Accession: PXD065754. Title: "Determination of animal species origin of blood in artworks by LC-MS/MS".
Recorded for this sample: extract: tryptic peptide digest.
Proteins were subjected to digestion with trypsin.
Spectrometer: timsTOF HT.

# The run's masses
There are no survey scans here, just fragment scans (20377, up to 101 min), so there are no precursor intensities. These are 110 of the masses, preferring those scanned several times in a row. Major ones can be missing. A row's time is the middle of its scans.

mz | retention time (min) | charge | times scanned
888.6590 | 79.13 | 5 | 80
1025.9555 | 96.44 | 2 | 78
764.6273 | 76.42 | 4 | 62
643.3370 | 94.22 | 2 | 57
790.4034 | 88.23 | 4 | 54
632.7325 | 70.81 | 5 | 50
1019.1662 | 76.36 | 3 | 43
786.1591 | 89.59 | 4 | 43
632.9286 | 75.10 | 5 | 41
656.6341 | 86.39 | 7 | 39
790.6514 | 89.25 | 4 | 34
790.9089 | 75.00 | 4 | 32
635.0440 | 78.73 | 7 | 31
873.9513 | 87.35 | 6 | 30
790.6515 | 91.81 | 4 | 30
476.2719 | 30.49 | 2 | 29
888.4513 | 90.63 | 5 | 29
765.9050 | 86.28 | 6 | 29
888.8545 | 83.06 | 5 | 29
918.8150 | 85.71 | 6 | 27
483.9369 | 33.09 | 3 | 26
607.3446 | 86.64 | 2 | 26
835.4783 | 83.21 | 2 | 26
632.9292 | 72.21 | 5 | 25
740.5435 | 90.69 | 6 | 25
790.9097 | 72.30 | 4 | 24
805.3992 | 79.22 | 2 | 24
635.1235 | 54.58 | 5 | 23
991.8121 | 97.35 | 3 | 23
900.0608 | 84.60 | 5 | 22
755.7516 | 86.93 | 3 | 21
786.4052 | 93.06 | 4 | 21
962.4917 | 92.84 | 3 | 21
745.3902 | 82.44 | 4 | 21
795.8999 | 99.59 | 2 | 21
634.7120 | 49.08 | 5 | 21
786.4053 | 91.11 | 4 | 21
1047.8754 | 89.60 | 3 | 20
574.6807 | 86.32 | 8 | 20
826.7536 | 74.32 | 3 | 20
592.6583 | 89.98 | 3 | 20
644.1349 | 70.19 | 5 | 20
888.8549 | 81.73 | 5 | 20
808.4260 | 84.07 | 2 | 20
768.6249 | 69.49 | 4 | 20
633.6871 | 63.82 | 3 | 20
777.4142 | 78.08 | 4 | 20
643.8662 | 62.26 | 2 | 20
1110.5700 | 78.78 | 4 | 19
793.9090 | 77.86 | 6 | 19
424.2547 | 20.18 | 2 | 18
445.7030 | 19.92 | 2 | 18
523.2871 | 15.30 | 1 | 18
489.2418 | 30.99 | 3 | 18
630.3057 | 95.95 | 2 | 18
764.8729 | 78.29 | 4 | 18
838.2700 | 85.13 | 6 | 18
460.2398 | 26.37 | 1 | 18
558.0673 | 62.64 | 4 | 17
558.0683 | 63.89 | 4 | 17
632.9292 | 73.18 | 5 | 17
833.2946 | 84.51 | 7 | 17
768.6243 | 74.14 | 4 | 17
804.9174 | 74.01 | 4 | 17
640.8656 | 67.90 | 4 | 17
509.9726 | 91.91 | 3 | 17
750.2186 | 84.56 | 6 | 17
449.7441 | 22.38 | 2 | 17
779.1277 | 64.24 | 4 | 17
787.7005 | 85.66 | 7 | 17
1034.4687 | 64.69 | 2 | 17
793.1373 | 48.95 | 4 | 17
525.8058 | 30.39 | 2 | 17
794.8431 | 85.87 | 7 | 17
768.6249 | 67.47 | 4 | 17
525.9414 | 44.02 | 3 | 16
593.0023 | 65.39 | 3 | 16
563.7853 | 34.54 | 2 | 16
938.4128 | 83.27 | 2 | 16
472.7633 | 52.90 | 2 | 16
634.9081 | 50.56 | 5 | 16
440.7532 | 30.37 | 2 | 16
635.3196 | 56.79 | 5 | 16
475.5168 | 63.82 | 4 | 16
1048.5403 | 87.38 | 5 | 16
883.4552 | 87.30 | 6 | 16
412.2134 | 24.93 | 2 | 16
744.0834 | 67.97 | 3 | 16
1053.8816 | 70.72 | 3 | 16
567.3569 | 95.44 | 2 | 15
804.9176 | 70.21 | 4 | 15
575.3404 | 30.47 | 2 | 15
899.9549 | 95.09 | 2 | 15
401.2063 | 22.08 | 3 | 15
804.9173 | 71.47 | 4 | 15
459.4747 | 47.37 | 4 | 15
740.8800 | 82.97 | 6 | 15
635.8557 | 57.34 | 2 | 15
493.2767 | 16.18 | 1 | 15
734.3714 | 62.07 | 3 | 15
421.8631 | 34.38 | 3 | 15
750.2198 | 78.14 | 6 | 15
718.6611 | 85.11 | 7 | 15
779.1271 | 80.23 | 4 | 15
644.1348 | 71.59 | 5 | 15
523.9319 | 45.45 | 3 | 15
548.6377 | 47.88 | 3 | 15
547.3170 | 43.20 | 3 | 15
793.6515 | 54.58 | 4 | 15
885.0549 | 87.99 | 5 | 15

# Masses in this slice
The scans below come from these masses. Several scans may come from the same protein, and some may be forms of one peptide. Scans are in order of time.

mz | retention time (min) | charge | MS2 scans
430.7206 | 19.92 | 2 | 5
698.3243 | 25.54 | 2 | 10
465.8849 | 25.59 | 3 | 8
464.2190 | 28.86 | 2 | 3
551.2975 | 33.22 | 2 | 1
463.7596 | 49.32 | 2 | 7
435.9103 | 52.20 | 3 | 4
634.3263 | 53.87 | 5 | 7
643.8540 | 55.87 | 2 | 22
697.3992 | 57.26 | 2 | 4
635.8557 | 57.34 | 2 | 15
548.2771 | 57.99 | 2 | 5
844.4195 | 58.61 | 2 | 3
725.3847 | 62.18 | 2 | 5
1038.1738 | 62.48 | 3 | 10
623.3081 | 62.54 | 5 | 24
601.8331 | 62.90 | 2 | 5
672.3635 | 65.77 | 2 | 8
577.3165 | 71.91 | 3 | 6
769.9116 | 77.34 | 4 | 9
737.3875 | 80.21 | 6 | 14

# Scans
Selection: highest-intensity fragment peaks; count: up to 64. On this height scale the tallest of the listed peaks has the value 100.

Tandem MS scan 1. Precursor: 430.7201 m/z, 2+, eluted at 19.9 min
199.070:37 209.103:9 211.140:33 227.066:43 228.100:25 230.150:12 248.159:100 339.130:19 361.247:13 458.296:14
Putative peptide: EDGTPITK [good, 85%]
Peak annotations:
- b2-H2O, 227.066
- y2-H2O, 230.150
- y2, 248.159
- y3, 361.247
- y4, 458.296

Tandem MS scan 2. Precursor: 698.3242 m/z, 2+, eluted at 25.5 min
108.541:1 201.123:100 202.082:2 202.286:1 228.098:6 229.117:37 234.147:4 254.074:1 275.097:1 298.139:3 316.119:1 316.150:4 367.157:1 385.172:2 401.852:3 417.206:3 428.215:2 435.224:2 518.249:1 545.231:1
Putative peptide: SLDTDDGTRSNSK [good, 90%]
Peak annotations:
- b2, 201.123
- internal-SN, 202.082
- y2, 234.147
- b3-H2O, 298.139
- b3, 316.150
- b4, 417.206
- y4, 435.224

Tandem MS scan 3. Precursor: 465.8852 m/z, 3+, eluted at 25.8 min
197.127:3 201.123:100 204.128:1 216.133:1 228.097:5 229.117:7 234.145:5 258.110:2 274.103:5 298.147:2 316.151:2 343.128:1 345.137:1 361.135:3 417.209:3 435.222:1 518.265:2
Same neutral mass as scan 2, in a different charge state and at about the same time. Shared peaks include that scan's b2, b3, y2 and y4.
Putative peptide: SLDTDDGTRSNSK [good, 85%]
Peak annotations:
- b2, 201.123
- y2-H2O, 216.133
- internal-LD, 229.117
- y2, 234.145
- internal-DGT, 274.103
- b3, 316.151
- y4-H2O, 417.209
- y4, 435.222

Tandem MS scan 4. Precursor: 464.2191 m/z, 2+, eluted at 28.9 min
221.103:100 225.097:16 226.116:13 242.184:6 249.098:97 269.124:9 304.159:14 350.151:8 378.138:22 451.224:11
Putative peptide: [-17.0265]-QHEVFER [good, 95%]
Peak annotations:
- a2, 221.103
- b2, 249.098
- y2, 304.159
- a3, 350.151
- b3, 378.138
- y3, 451.224

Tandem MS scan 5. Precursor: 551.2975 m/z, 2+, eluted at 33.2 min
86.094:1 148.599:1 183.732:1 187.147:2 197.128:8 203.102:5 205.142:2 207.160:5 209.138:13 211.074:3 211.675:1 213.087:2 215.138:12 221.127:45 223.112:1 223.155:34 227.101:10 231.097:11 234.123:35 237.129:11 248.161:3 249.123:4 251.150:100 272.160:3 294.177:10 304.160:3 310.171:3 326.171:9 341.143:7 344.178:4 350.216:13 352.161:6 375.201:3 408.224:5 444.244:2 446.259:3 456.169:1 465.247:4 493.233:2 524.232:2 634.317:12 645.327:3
Putative peptide: ITELGNVAER [good, 90%]
Peak annotations:
- immonium L/I, 86.094
- b2-H2O, 197.128
- b2, 215.138
- y2, 304.160
- b3-H2O, 326.171
- b3, 344.178
- y3, 375.201
- y6, 645.327
Further peaks fit a co-eluting peptide: LHVDPENFK, charge 2, m/z 549.78; its peaks: b2 251.150, y2 294.177, b3 350.216, y3 408.224, b4 465.247, y5 634.317

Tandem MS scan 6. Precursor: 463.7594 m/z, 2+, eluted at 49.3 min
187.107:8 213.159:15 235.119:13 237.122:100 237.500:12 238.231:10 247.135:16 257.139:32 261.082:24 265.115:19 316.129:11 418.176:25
Putative peptide: VLRAYSFA [speculative, 30%]
Peak annotations:
- b2, 213.159
- y2, 237.122

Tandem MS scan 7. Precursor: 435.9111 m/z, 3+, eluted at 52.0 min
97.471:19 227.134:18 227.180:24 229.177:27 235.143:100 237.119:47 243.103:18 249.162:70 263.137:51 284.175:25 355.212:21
Putative peptide: YVYIGELLAHK [tentative, 50%]
Peak annotations:
- a2, 235.143
- b2, 263.137
- y2, 284.175
- y3, 355.212

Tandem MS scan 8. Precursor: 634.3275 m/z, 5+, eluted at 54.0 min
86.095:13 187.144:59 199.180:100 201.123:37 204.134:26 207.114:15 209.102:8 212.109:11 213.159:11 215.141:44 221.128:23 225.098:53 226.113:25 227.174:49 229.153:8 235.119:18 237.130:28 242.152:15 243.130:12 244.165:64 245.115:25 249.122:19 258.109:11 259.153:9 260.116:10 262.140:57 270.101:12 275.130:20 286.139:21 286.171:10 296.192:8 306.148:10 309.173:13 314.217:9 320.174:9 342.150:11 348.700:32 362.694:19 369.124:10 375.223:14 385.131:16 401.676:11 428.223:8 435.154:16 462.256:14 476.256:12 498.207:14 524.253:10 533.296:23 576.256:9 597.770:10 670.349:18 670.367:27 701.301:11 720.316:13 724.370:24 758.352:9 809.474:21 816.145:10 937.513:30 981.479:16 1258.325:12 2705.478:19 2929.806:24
Putative peptide: LLSHC[+57.0215]LLVTLAC[+57.0215]HHPTEFTPAVHASLDK [good, 90%]
Peak annotations:
- immonium L/I, 86.095
- a2, 199.180
- b2, 227.174
- y2-NH3, 245.115
- y2, 262.140
- b3-H2O, 296.192
- b5++, 306.148
- b6++, 362.694
- y3, 375.223
- internal-SHC[+57.0215], 385.131
- internal-C[+57.0215]HH, 435.154
- y4, 462.256
- y5, 533.296
- y6, 670.349
- b6, 724.370
- y9, 937.513

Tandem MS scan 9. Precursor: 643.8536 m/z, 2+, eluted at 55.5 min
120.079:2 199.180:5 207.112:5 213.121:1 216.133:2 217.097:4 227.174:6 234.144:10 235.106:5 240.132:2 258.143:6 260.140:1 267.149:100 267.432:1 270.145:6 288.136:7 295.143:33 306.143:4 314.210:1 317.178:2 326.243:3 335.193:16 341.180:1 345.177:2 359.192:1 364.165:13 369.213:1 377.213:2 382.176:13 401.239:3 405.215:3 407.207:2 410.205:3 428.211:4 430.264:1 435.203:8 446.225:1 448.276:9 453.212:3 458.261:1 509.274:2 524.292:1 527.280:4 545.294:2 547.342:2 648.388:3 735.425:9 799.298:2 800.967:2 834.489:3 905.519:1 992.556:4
Putative peptide: FFSAVSTVLTSK [firm, 99%]
Peak annotations:
- immonium F, 120.079
- internal-FS-CO, 207.112
- y2-H2O, 216.133
- internal-FS-H2O, 217.097
- y2, 234.144
- internal-FS, 235.106
- internal-SAV-H2O, 240.132
- internal-SAV, 258.143
- a2, 267.149
- internal-FSA-H2O, 288.136
- b2, 295.143
- internal-FSA, 306.143
- y3-H2O, 317.178
- y3, 335.193
- internal-SAVS, 345.177
- internal-AVST, 359.192
- b3-H2O, 364.165
- b3, 382.176
- internal-STVL, 401.239
- internal-FSAV, 405.215
- y4-H2O, 430.264
- b4-H2O, 435.203
- y4, 448.276
- b4, 453.212
- y5, 547.342
- y6, 648.388
- y7, 735.425
- y8, 834.489
- y9, 905.519
- y10, 992.556

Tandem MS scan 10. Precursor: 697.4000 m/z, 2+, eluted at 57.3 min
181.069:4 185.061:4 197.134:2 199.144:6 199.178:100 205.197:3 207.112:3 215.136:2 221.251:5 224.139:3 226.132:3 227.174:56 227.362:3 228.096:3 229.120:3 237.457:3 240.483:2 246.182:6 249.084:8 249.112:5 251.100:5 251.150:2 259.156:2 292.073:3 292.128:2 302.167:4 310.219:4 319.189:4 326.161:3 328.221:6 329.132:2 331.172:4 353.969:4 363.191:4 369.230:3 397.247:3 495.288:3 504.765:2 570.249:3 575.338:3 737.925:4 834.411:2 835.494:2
Putative peptide: LLTSSGFITVEVK [good, 90%]
Peak annotations:
- a2, 199.178
- b2, 227.174
- internal-VE, 229.120
- y2, 246.182
- internal-SGF, 292.128
- b3-H2O, 310.219
- b3, 328.221
- b4-H2O, 397.247
- y5, 575.338
- y7, 835.494

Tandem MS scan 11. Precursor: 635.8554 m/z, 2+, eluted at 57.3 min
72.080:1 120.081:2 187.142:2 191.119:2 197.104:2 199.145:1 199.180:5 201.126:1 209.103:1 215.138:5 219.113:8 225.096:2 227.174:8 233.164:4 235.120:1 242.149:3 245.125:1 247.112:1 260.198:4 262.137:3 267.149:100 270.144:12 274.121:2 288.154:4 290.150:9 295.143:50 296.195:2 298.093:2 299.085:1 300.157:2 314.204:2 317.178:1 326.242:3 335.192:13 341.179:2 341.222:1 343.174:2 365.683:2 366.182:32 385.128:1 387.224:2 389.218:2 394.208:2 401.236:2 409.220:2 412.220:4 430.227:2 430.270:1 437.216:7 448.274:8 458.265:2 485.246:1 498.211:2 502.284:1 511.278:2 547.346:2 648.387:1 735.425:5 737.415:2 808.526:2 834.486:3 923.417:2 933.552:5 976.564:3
Putative peptide: FFAAVSTVLTSK [firm, 99%]
Peak annotations:
- immonium V, 72.080
- immonium F, 120.081
- internal-LT-CO, 187.142
- internal-FA-CO, 191.119
- internal-LT, 215.138
- internal-FA, 219.113
- internal-AAV, 242.149
- a2, 267.149
- internal-VST-H2O, 270.144
- internal-VST, 288.154
- internal-FAA, 290.150
- b2, 295.143
- internal-TVL-H2O, 296.195
- internal-TVL, 314.204
- y3-H2O, 317.178
- y3, 335.192
- b3, 366.182
- internal-VSTV, 387.224
- internal-FAAV, 389.218
- internal-STVL, 401.236
- a4, 409.220
- y4-H2O, 430.270
- b4, 437.216
- y4, 448.274
- y5, 547.346
- y6, 648.387
- y7, 735.425
- y8, 834.486
- y10, 976.564

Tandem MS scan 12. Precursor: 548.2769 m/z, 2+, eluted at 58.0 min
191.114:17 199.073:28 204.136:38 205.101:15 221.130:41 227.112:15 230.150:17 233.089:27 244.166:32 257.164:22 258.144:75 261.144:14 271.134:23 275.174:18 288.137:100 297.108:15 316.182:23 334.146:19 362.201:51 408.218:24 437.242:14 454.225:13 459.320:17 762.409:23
Putative peptide: DAFTWLSQK [speculative, 30%]
Peak annotations:
- y2-NH3, 258.144
- y2, 275.174
- b3, 334.146
- y3, 362.201
- y6, 762.409

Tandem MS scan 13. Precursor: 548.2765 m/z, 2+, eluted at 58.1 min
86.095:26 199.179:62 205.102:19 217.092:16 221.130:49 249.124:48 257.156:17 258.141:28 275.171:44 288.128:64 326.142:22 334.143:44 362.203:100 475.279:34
Putative peptide: DAFTWLSQK [good, 95%]
Peak annotations:
- immonium L/I, 86.095
- internal-FT-CO, 221.130
- internal-FT, 249.124
- y2-NH3, 258.141
- y2, 275.171
- b3, 334.143
- y3, 362.203
- y4, 475.279

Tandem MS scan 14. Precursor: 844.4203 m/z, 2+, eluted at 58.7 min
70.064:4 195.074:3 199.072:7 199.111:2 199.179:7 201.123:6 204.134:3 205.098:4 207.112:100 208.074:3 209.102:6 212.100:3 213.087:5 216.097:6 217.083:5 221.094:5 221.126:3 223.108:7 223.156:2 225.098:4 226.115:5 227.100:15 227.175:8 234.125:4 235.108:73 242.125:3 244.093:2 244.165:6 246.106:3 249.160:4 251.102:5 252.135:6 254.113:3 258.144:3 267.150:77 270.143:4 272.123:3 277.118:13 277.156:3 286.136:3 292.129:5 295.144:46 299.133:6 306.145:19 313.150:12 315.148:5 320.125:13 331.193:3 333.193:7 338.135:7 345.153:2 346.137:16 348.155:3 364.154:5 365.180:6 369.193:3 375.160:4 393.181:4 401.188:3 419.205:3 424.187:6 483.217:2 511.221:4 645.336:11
Putative peptide: YAASSYLSLSPSQWK [good, 90%]
Peak annotations:
- immonium P, 70.064
- a2, 207.112
- b2, 235.108
- internal-ASS, 246.106
- internal-SPS-H2O, 254.113
- internal-SPS, 272.123
- b3, 306.145
- internal-PSQ, 313.150
- internal-SSY-H2O, 320.125
- y2, 333.193
- internal-SSY, 338.135
- a4, 365.180
- b4, 393.181
- y5, 645.336

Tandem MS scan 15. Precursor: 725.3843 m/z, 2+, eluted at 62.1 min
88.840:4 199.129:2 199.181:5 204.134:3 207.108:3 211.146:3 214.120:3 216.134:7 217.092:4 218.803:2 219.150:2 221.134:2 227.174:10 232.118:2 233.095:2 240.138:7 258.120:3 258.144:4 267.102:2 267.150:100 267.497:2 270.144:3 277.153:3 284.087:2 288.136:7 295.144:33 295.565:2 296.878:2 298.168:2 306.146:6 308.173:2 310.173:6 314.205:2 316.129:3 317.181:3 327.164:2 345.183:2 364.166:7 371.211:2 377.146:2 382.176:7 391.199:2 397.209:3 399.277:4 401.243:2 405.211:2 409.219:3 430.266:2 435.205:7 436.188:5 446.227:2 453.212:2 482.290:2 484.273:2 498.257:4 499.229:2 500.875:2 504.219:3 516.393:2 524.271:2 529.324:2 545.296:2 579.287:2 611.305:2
Against scan 9, this peptide measures about 163.06 Da heavier. Shared peaks include scan 9's b2, b3 and b4. Shifted by that mass: that scan's y2 to 397.209 (y3 here), y3 to 498.257 (y4 here).
Putative peptide: FFSAVSTVLTSKY [firm, 99%]
Peak annotations:
- internal-SK, 216.134
- internal-SAV, 258.144
- a2, 267.150
- internal-FSA-H2O, 288.136
- b2, 295.144
- internal-FSA, 306.146
- y2, 310.173
- internal-TVL, 314.205
- internal-TSK, 317.181
- b3-H2O, 364.166
- b3, 382.176
- y3, 397.209
- internal-FSAV, 405.211
- internal-LTSK, 430.266
- b4-H2O, 435.205
- b4, 453.212
- y4, 498.257

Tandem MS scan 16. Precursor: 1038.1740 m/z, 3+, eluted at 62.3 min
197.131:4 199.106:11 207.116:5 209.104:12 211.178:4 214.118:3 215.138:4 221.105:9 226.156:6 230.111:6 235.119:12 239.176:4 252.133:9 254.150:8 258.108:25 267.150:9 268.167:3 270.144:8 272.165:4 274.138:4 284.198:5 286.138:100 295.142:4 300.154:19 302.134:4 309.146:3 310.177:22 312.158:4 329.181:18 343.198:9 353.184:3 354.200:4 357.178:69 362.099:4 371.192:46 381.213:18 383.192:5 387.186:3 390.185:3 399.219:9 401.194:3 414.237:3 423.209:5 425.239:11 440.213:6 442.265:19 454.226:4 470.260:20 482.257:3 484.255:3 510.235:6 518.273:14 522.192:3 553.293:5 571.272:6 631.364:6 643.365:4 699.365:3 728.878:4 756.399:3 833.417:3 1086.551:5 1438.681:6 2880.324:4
Putative peptide: unassigned

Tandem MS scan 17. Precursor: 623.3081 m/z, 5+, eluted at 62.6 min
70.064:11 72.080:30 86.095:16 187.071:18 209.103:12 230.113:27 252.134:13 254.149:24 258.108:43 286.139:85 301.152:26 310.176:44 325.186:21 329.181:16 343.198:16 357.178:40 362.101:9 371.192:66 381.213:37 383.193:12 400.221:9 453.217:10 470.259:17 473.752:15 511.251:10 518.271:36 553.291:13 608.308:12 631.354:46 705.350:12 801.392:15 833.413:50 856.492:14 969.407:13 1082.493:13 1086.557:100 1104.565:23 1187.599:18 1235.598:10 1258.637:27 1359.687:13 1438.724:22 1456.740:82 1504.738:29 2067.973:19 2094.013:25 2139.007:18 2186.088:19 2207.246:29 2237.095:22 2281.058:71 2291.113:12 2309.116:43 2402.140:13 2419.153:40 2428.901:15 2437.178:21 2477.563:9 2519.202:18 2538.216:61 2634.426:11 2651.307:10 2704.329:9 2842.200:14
Putative peptide: no reliable match

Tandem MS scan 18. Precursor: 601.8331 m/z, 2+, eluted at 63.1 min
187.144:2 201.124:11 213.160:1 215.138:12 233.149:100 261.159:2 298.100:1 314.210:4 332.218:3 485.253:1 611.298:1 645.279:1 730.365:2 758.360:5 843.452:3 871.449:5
Putative peptide: LLEEDGTVITL [good, 85%]
Peak annotations:
- internal-TV, 201.124
- internal-VI, 213.160
- y2-H2O, 215.138
- y2, 233.149
- internal-TVI, 314.210
- b4, 485.253
- a7, 730.365
- b7, 758.360

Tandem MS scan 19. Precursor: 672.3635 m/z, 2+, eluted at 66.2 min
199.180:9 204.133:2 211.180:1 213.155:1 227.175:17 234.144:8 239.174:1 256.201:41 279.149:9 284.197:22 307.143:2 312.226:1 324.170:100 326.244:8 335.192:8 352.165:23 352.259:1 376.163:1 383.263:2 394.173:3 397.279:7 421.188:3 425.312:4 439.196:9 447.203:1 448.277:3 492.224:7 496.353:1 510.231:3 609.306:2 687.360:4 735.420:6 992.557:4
Compared with scan 9, this peptide measures about 57.02 Da heavier. Recurring here: scan 9's y2, y3, y4, y7 and y10. Moved by the same mass: that scan's b2 to 352.165, b3 to 439.196, b4 to 510.231.
Putative peptide: [+57.0215]-FFSAVSTVLTSK [fair, 75%]
Peak annotations:
- y2, 234.144
- a2, 324.170
- y3, 335.192
- b2, 352.165
- b3-H2O, 421.188
- b3, 439.196
- y4, 448.277
- b4-H2O, 492.224
- b4, 510.231
- b5, 609.306
- y7, 735.420
- y10, 992.557

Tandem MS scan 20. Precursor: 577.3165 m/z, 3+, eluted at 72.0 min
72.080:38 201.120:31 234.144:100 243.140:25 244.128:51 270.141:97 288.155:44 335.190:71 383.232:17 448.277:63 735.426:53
Against scan 9, the neutral mass is about 443.24 Da heavier. The peaks in common include scan 9's y2, y3, y4 and y7.
Putative peptide: SLDKFFSAVSTVLTSK [good, 90%]
Peak annotations:
- immonium V, 72.080
- b2, 201.120
- y2, 234.144
- internal-DK, 244.128
- a3, 288.155
- y3, 335.190
- y4, 448.277
- y7, 735.426

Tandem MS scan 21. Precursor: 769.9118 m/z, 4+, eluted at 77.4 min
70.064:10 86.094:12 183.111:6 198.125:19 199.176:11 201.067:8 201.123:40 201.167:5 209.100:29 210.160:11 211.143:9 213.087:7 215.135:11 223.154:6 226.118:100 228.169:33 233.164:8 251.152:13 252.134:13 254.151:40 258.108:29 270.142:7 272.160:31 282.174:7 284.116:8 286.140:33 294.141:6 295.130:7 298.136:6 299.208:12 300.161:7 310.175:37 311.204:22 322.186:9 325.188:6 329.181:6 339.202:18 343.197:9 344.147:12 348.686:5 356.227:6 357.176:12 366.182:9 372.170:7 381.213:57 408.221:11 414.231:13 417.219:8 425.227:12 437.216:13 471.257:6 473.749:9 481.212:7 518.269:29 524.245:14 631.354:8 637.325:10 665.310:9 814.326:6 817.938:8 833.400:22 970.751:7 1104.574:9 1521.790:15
Putative peptide: KVADALTTAVAHLDDLPGALSALSDLHAYK [good, 90%]
Peak annotations:
- immonium P, 70.064
- immonium L/I, 86.094
- b2-H2O, 210.160
- b2-NH3, 211.143
- internal-PGA, 226.118
- b2, 228.169
- internal-TAV-H2O, 254.151
- internal-ADA, 258.108
- internal-TAV, 272.160
- internal-VAD, 286.140
- b3, 299.208
- y2, 310.175
- internal-AHL, 322.186
- internal-GALS, 329.181
- internal-LPGA, 339.202
- internal-TAVA, 343.197
- internal-LDD, 344.147
- internal-VADA, 357.176
- y3, 381.213
- b4, 414.231
- y7++, 417.219
- internal-AHLD, 437.216
- y8++, 473.749
- y4, 518.269
- y5, 631.354
- b16++, 817.938
- y7, 833.400
- y10, 1104.574
- b15, 1521.790

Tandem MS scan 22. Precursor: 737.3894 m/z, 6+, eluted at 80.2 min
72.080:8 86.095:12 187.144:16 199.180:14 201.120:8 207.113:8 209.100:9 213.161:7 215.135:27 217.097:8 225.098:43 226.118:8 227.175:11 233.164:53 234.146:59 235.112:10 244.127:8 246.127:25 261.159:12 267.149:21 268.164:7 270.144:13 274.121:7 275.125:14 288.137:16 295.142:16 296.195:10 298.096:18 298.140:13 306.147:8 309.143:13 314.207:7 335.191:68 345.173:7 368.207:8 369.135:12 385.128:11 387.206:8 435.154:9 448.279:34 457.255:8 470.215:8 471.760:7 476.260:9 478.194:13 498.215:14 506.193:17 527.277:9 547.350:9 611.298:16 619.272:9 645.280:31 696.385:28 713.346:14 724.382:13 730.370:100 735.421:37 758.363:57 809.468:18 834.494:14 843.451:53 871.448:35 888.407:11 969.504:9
Compared with scan 8, this peptide measures about 1251.69 Da heavier. Shared peaks include that scan's b2, b5++ and b6.
Putative peptide: LLSHC[+57.0215]LLVTLAC[+57.0215]HHPTEFTPAVHASLDKFFAAVSTVLTSK [good, 90%]
Peak annotations:
- immonium V, 72.080
- immonium L/I, 86.095
- a2, 199.180
- b2, 227.175
- y2, 234.146
- internal-PAV, 268.164
- internal-TPA, 270.144
- b3-H2O, 296.195
- b5++, 306.147
- b3, 314.207
- y3, 335.191
- internal-AC[+57.0215]H, 369.135
- internal-SHC[+57.0215], 385.128
- internal-C[+57.0215]LL, 387.206
- internal-C[+57.0215]HH, 435.154
- y4, 448.279
- internal-PAVHA, 476.260
- internal-LSHC[+57.0215], 498.215
- internal-AC[+57.0215]HH, 506.193
- y5, 547.350
- b5, 611.298
- a6, 696.385
- b6, 724.382
- y7, 735.421
- y8, 834.494
- b26+++, 969.504

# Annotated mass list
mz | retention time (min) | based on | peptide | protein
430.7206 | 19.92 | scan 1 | EDGTPITK | a variant or close relative of Ig-like domain-containing protein (A0ABI7XRB3)
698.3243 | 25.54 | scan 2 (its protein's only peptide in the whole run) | SLDTDDGTRSNSK | SYT9 (rests on one peptide)
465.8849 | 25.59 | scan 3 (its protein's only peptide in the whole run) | SLDTDDGTRSNSK | SYT9 (rests on one peptide)
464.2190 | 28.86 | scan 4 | [-17.0265]-QHEVFER | SPTA1
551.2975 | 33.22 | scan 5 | ITELGNVAER | SPTA1
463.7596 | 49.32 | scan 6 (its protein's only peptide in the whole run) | VLRAYSFA (only a guess) | MYO15A, if the peptide is right (rests on one peptide)
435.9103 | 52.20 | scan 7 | YVYIGELLAHK (uncertain) | PON1, if the peptide is right
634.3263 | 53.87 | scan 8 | LLSHC[+57.0215]LLVTLAC[+57.0215]HHPTEFTPAVHASLDK | HBA (or a close relative)
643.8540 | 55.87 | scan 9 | FFSAVSTVLTSK | HBA (or a close relative)
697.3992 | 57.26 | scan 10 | LLTSSGFITVEVK | PZP
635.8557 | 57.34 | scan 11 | FFAAVSTVLTSK | HBA (or a close relative)
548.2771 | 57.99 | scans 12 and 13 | DAFTWLSQK | PZP
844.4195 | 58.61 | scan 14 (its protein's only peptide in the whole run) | YAASSYLSLSPSQWK | IgG lambda chain constant region (A0A291NH33) (rests on one peptide)
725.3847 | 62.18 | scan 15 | FFSAVSTVLTSKY | HBA (or a close relative)
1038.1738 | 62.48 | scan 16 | unknown | -
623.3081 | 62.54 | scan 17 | unknown | -
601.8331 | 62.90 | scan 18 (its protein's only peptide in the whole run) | LLEEDGTVITL | PARD6B (rests on one peptide)
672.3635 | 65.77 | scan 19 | [+57.0215]-FFSAVSTVLTSK (uncertain) | HBA (or a close relative), if the peptide is right
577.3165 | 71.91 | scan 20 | SLDKFFSAVSTVLTSK | HBA (or a close relative)
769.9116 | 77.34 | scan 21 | KVADALTTAVAHLDDLPGALSALSDLHAYK | HBA (or a close relative)
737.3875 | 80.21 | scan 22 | LLSHC[+57.0215]LLVTLAC[+57.0215]HHPTEFTPAVHASLDKFFAAVSTVLTSK | HBA (or a close relative)

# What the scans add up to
- Scans 4 and 5: 2 peptides of Spectrin alpha, erythrocytic 1 (SPTA1, A0ABI7X200). These scans cover residues 1243-1249 and 1469-1478 of its 2436 residues.
- Scans 8, 11, 21 and 22: 4 peptides of Hemoglobin subunit alpha (HBA, P60529, Canis lupus). These scans cover residues 61-90 and 100-139 of its 141 residues.
- Scans 9, 15 and 20: 3 peptides of Hemoglobin subunit alpha (HBA, P07405). These scans cover residues 124-140 of its 141 residues. Scan 19 may belong here too.
- Scans 10 and 13: 2 peptides of Pregnancy zone protein-like (PZP, A0ABI7YCX2). These scans cover residues 93-105 and 1072-1080 of its 1485 residues. Scan 12 may belong here too.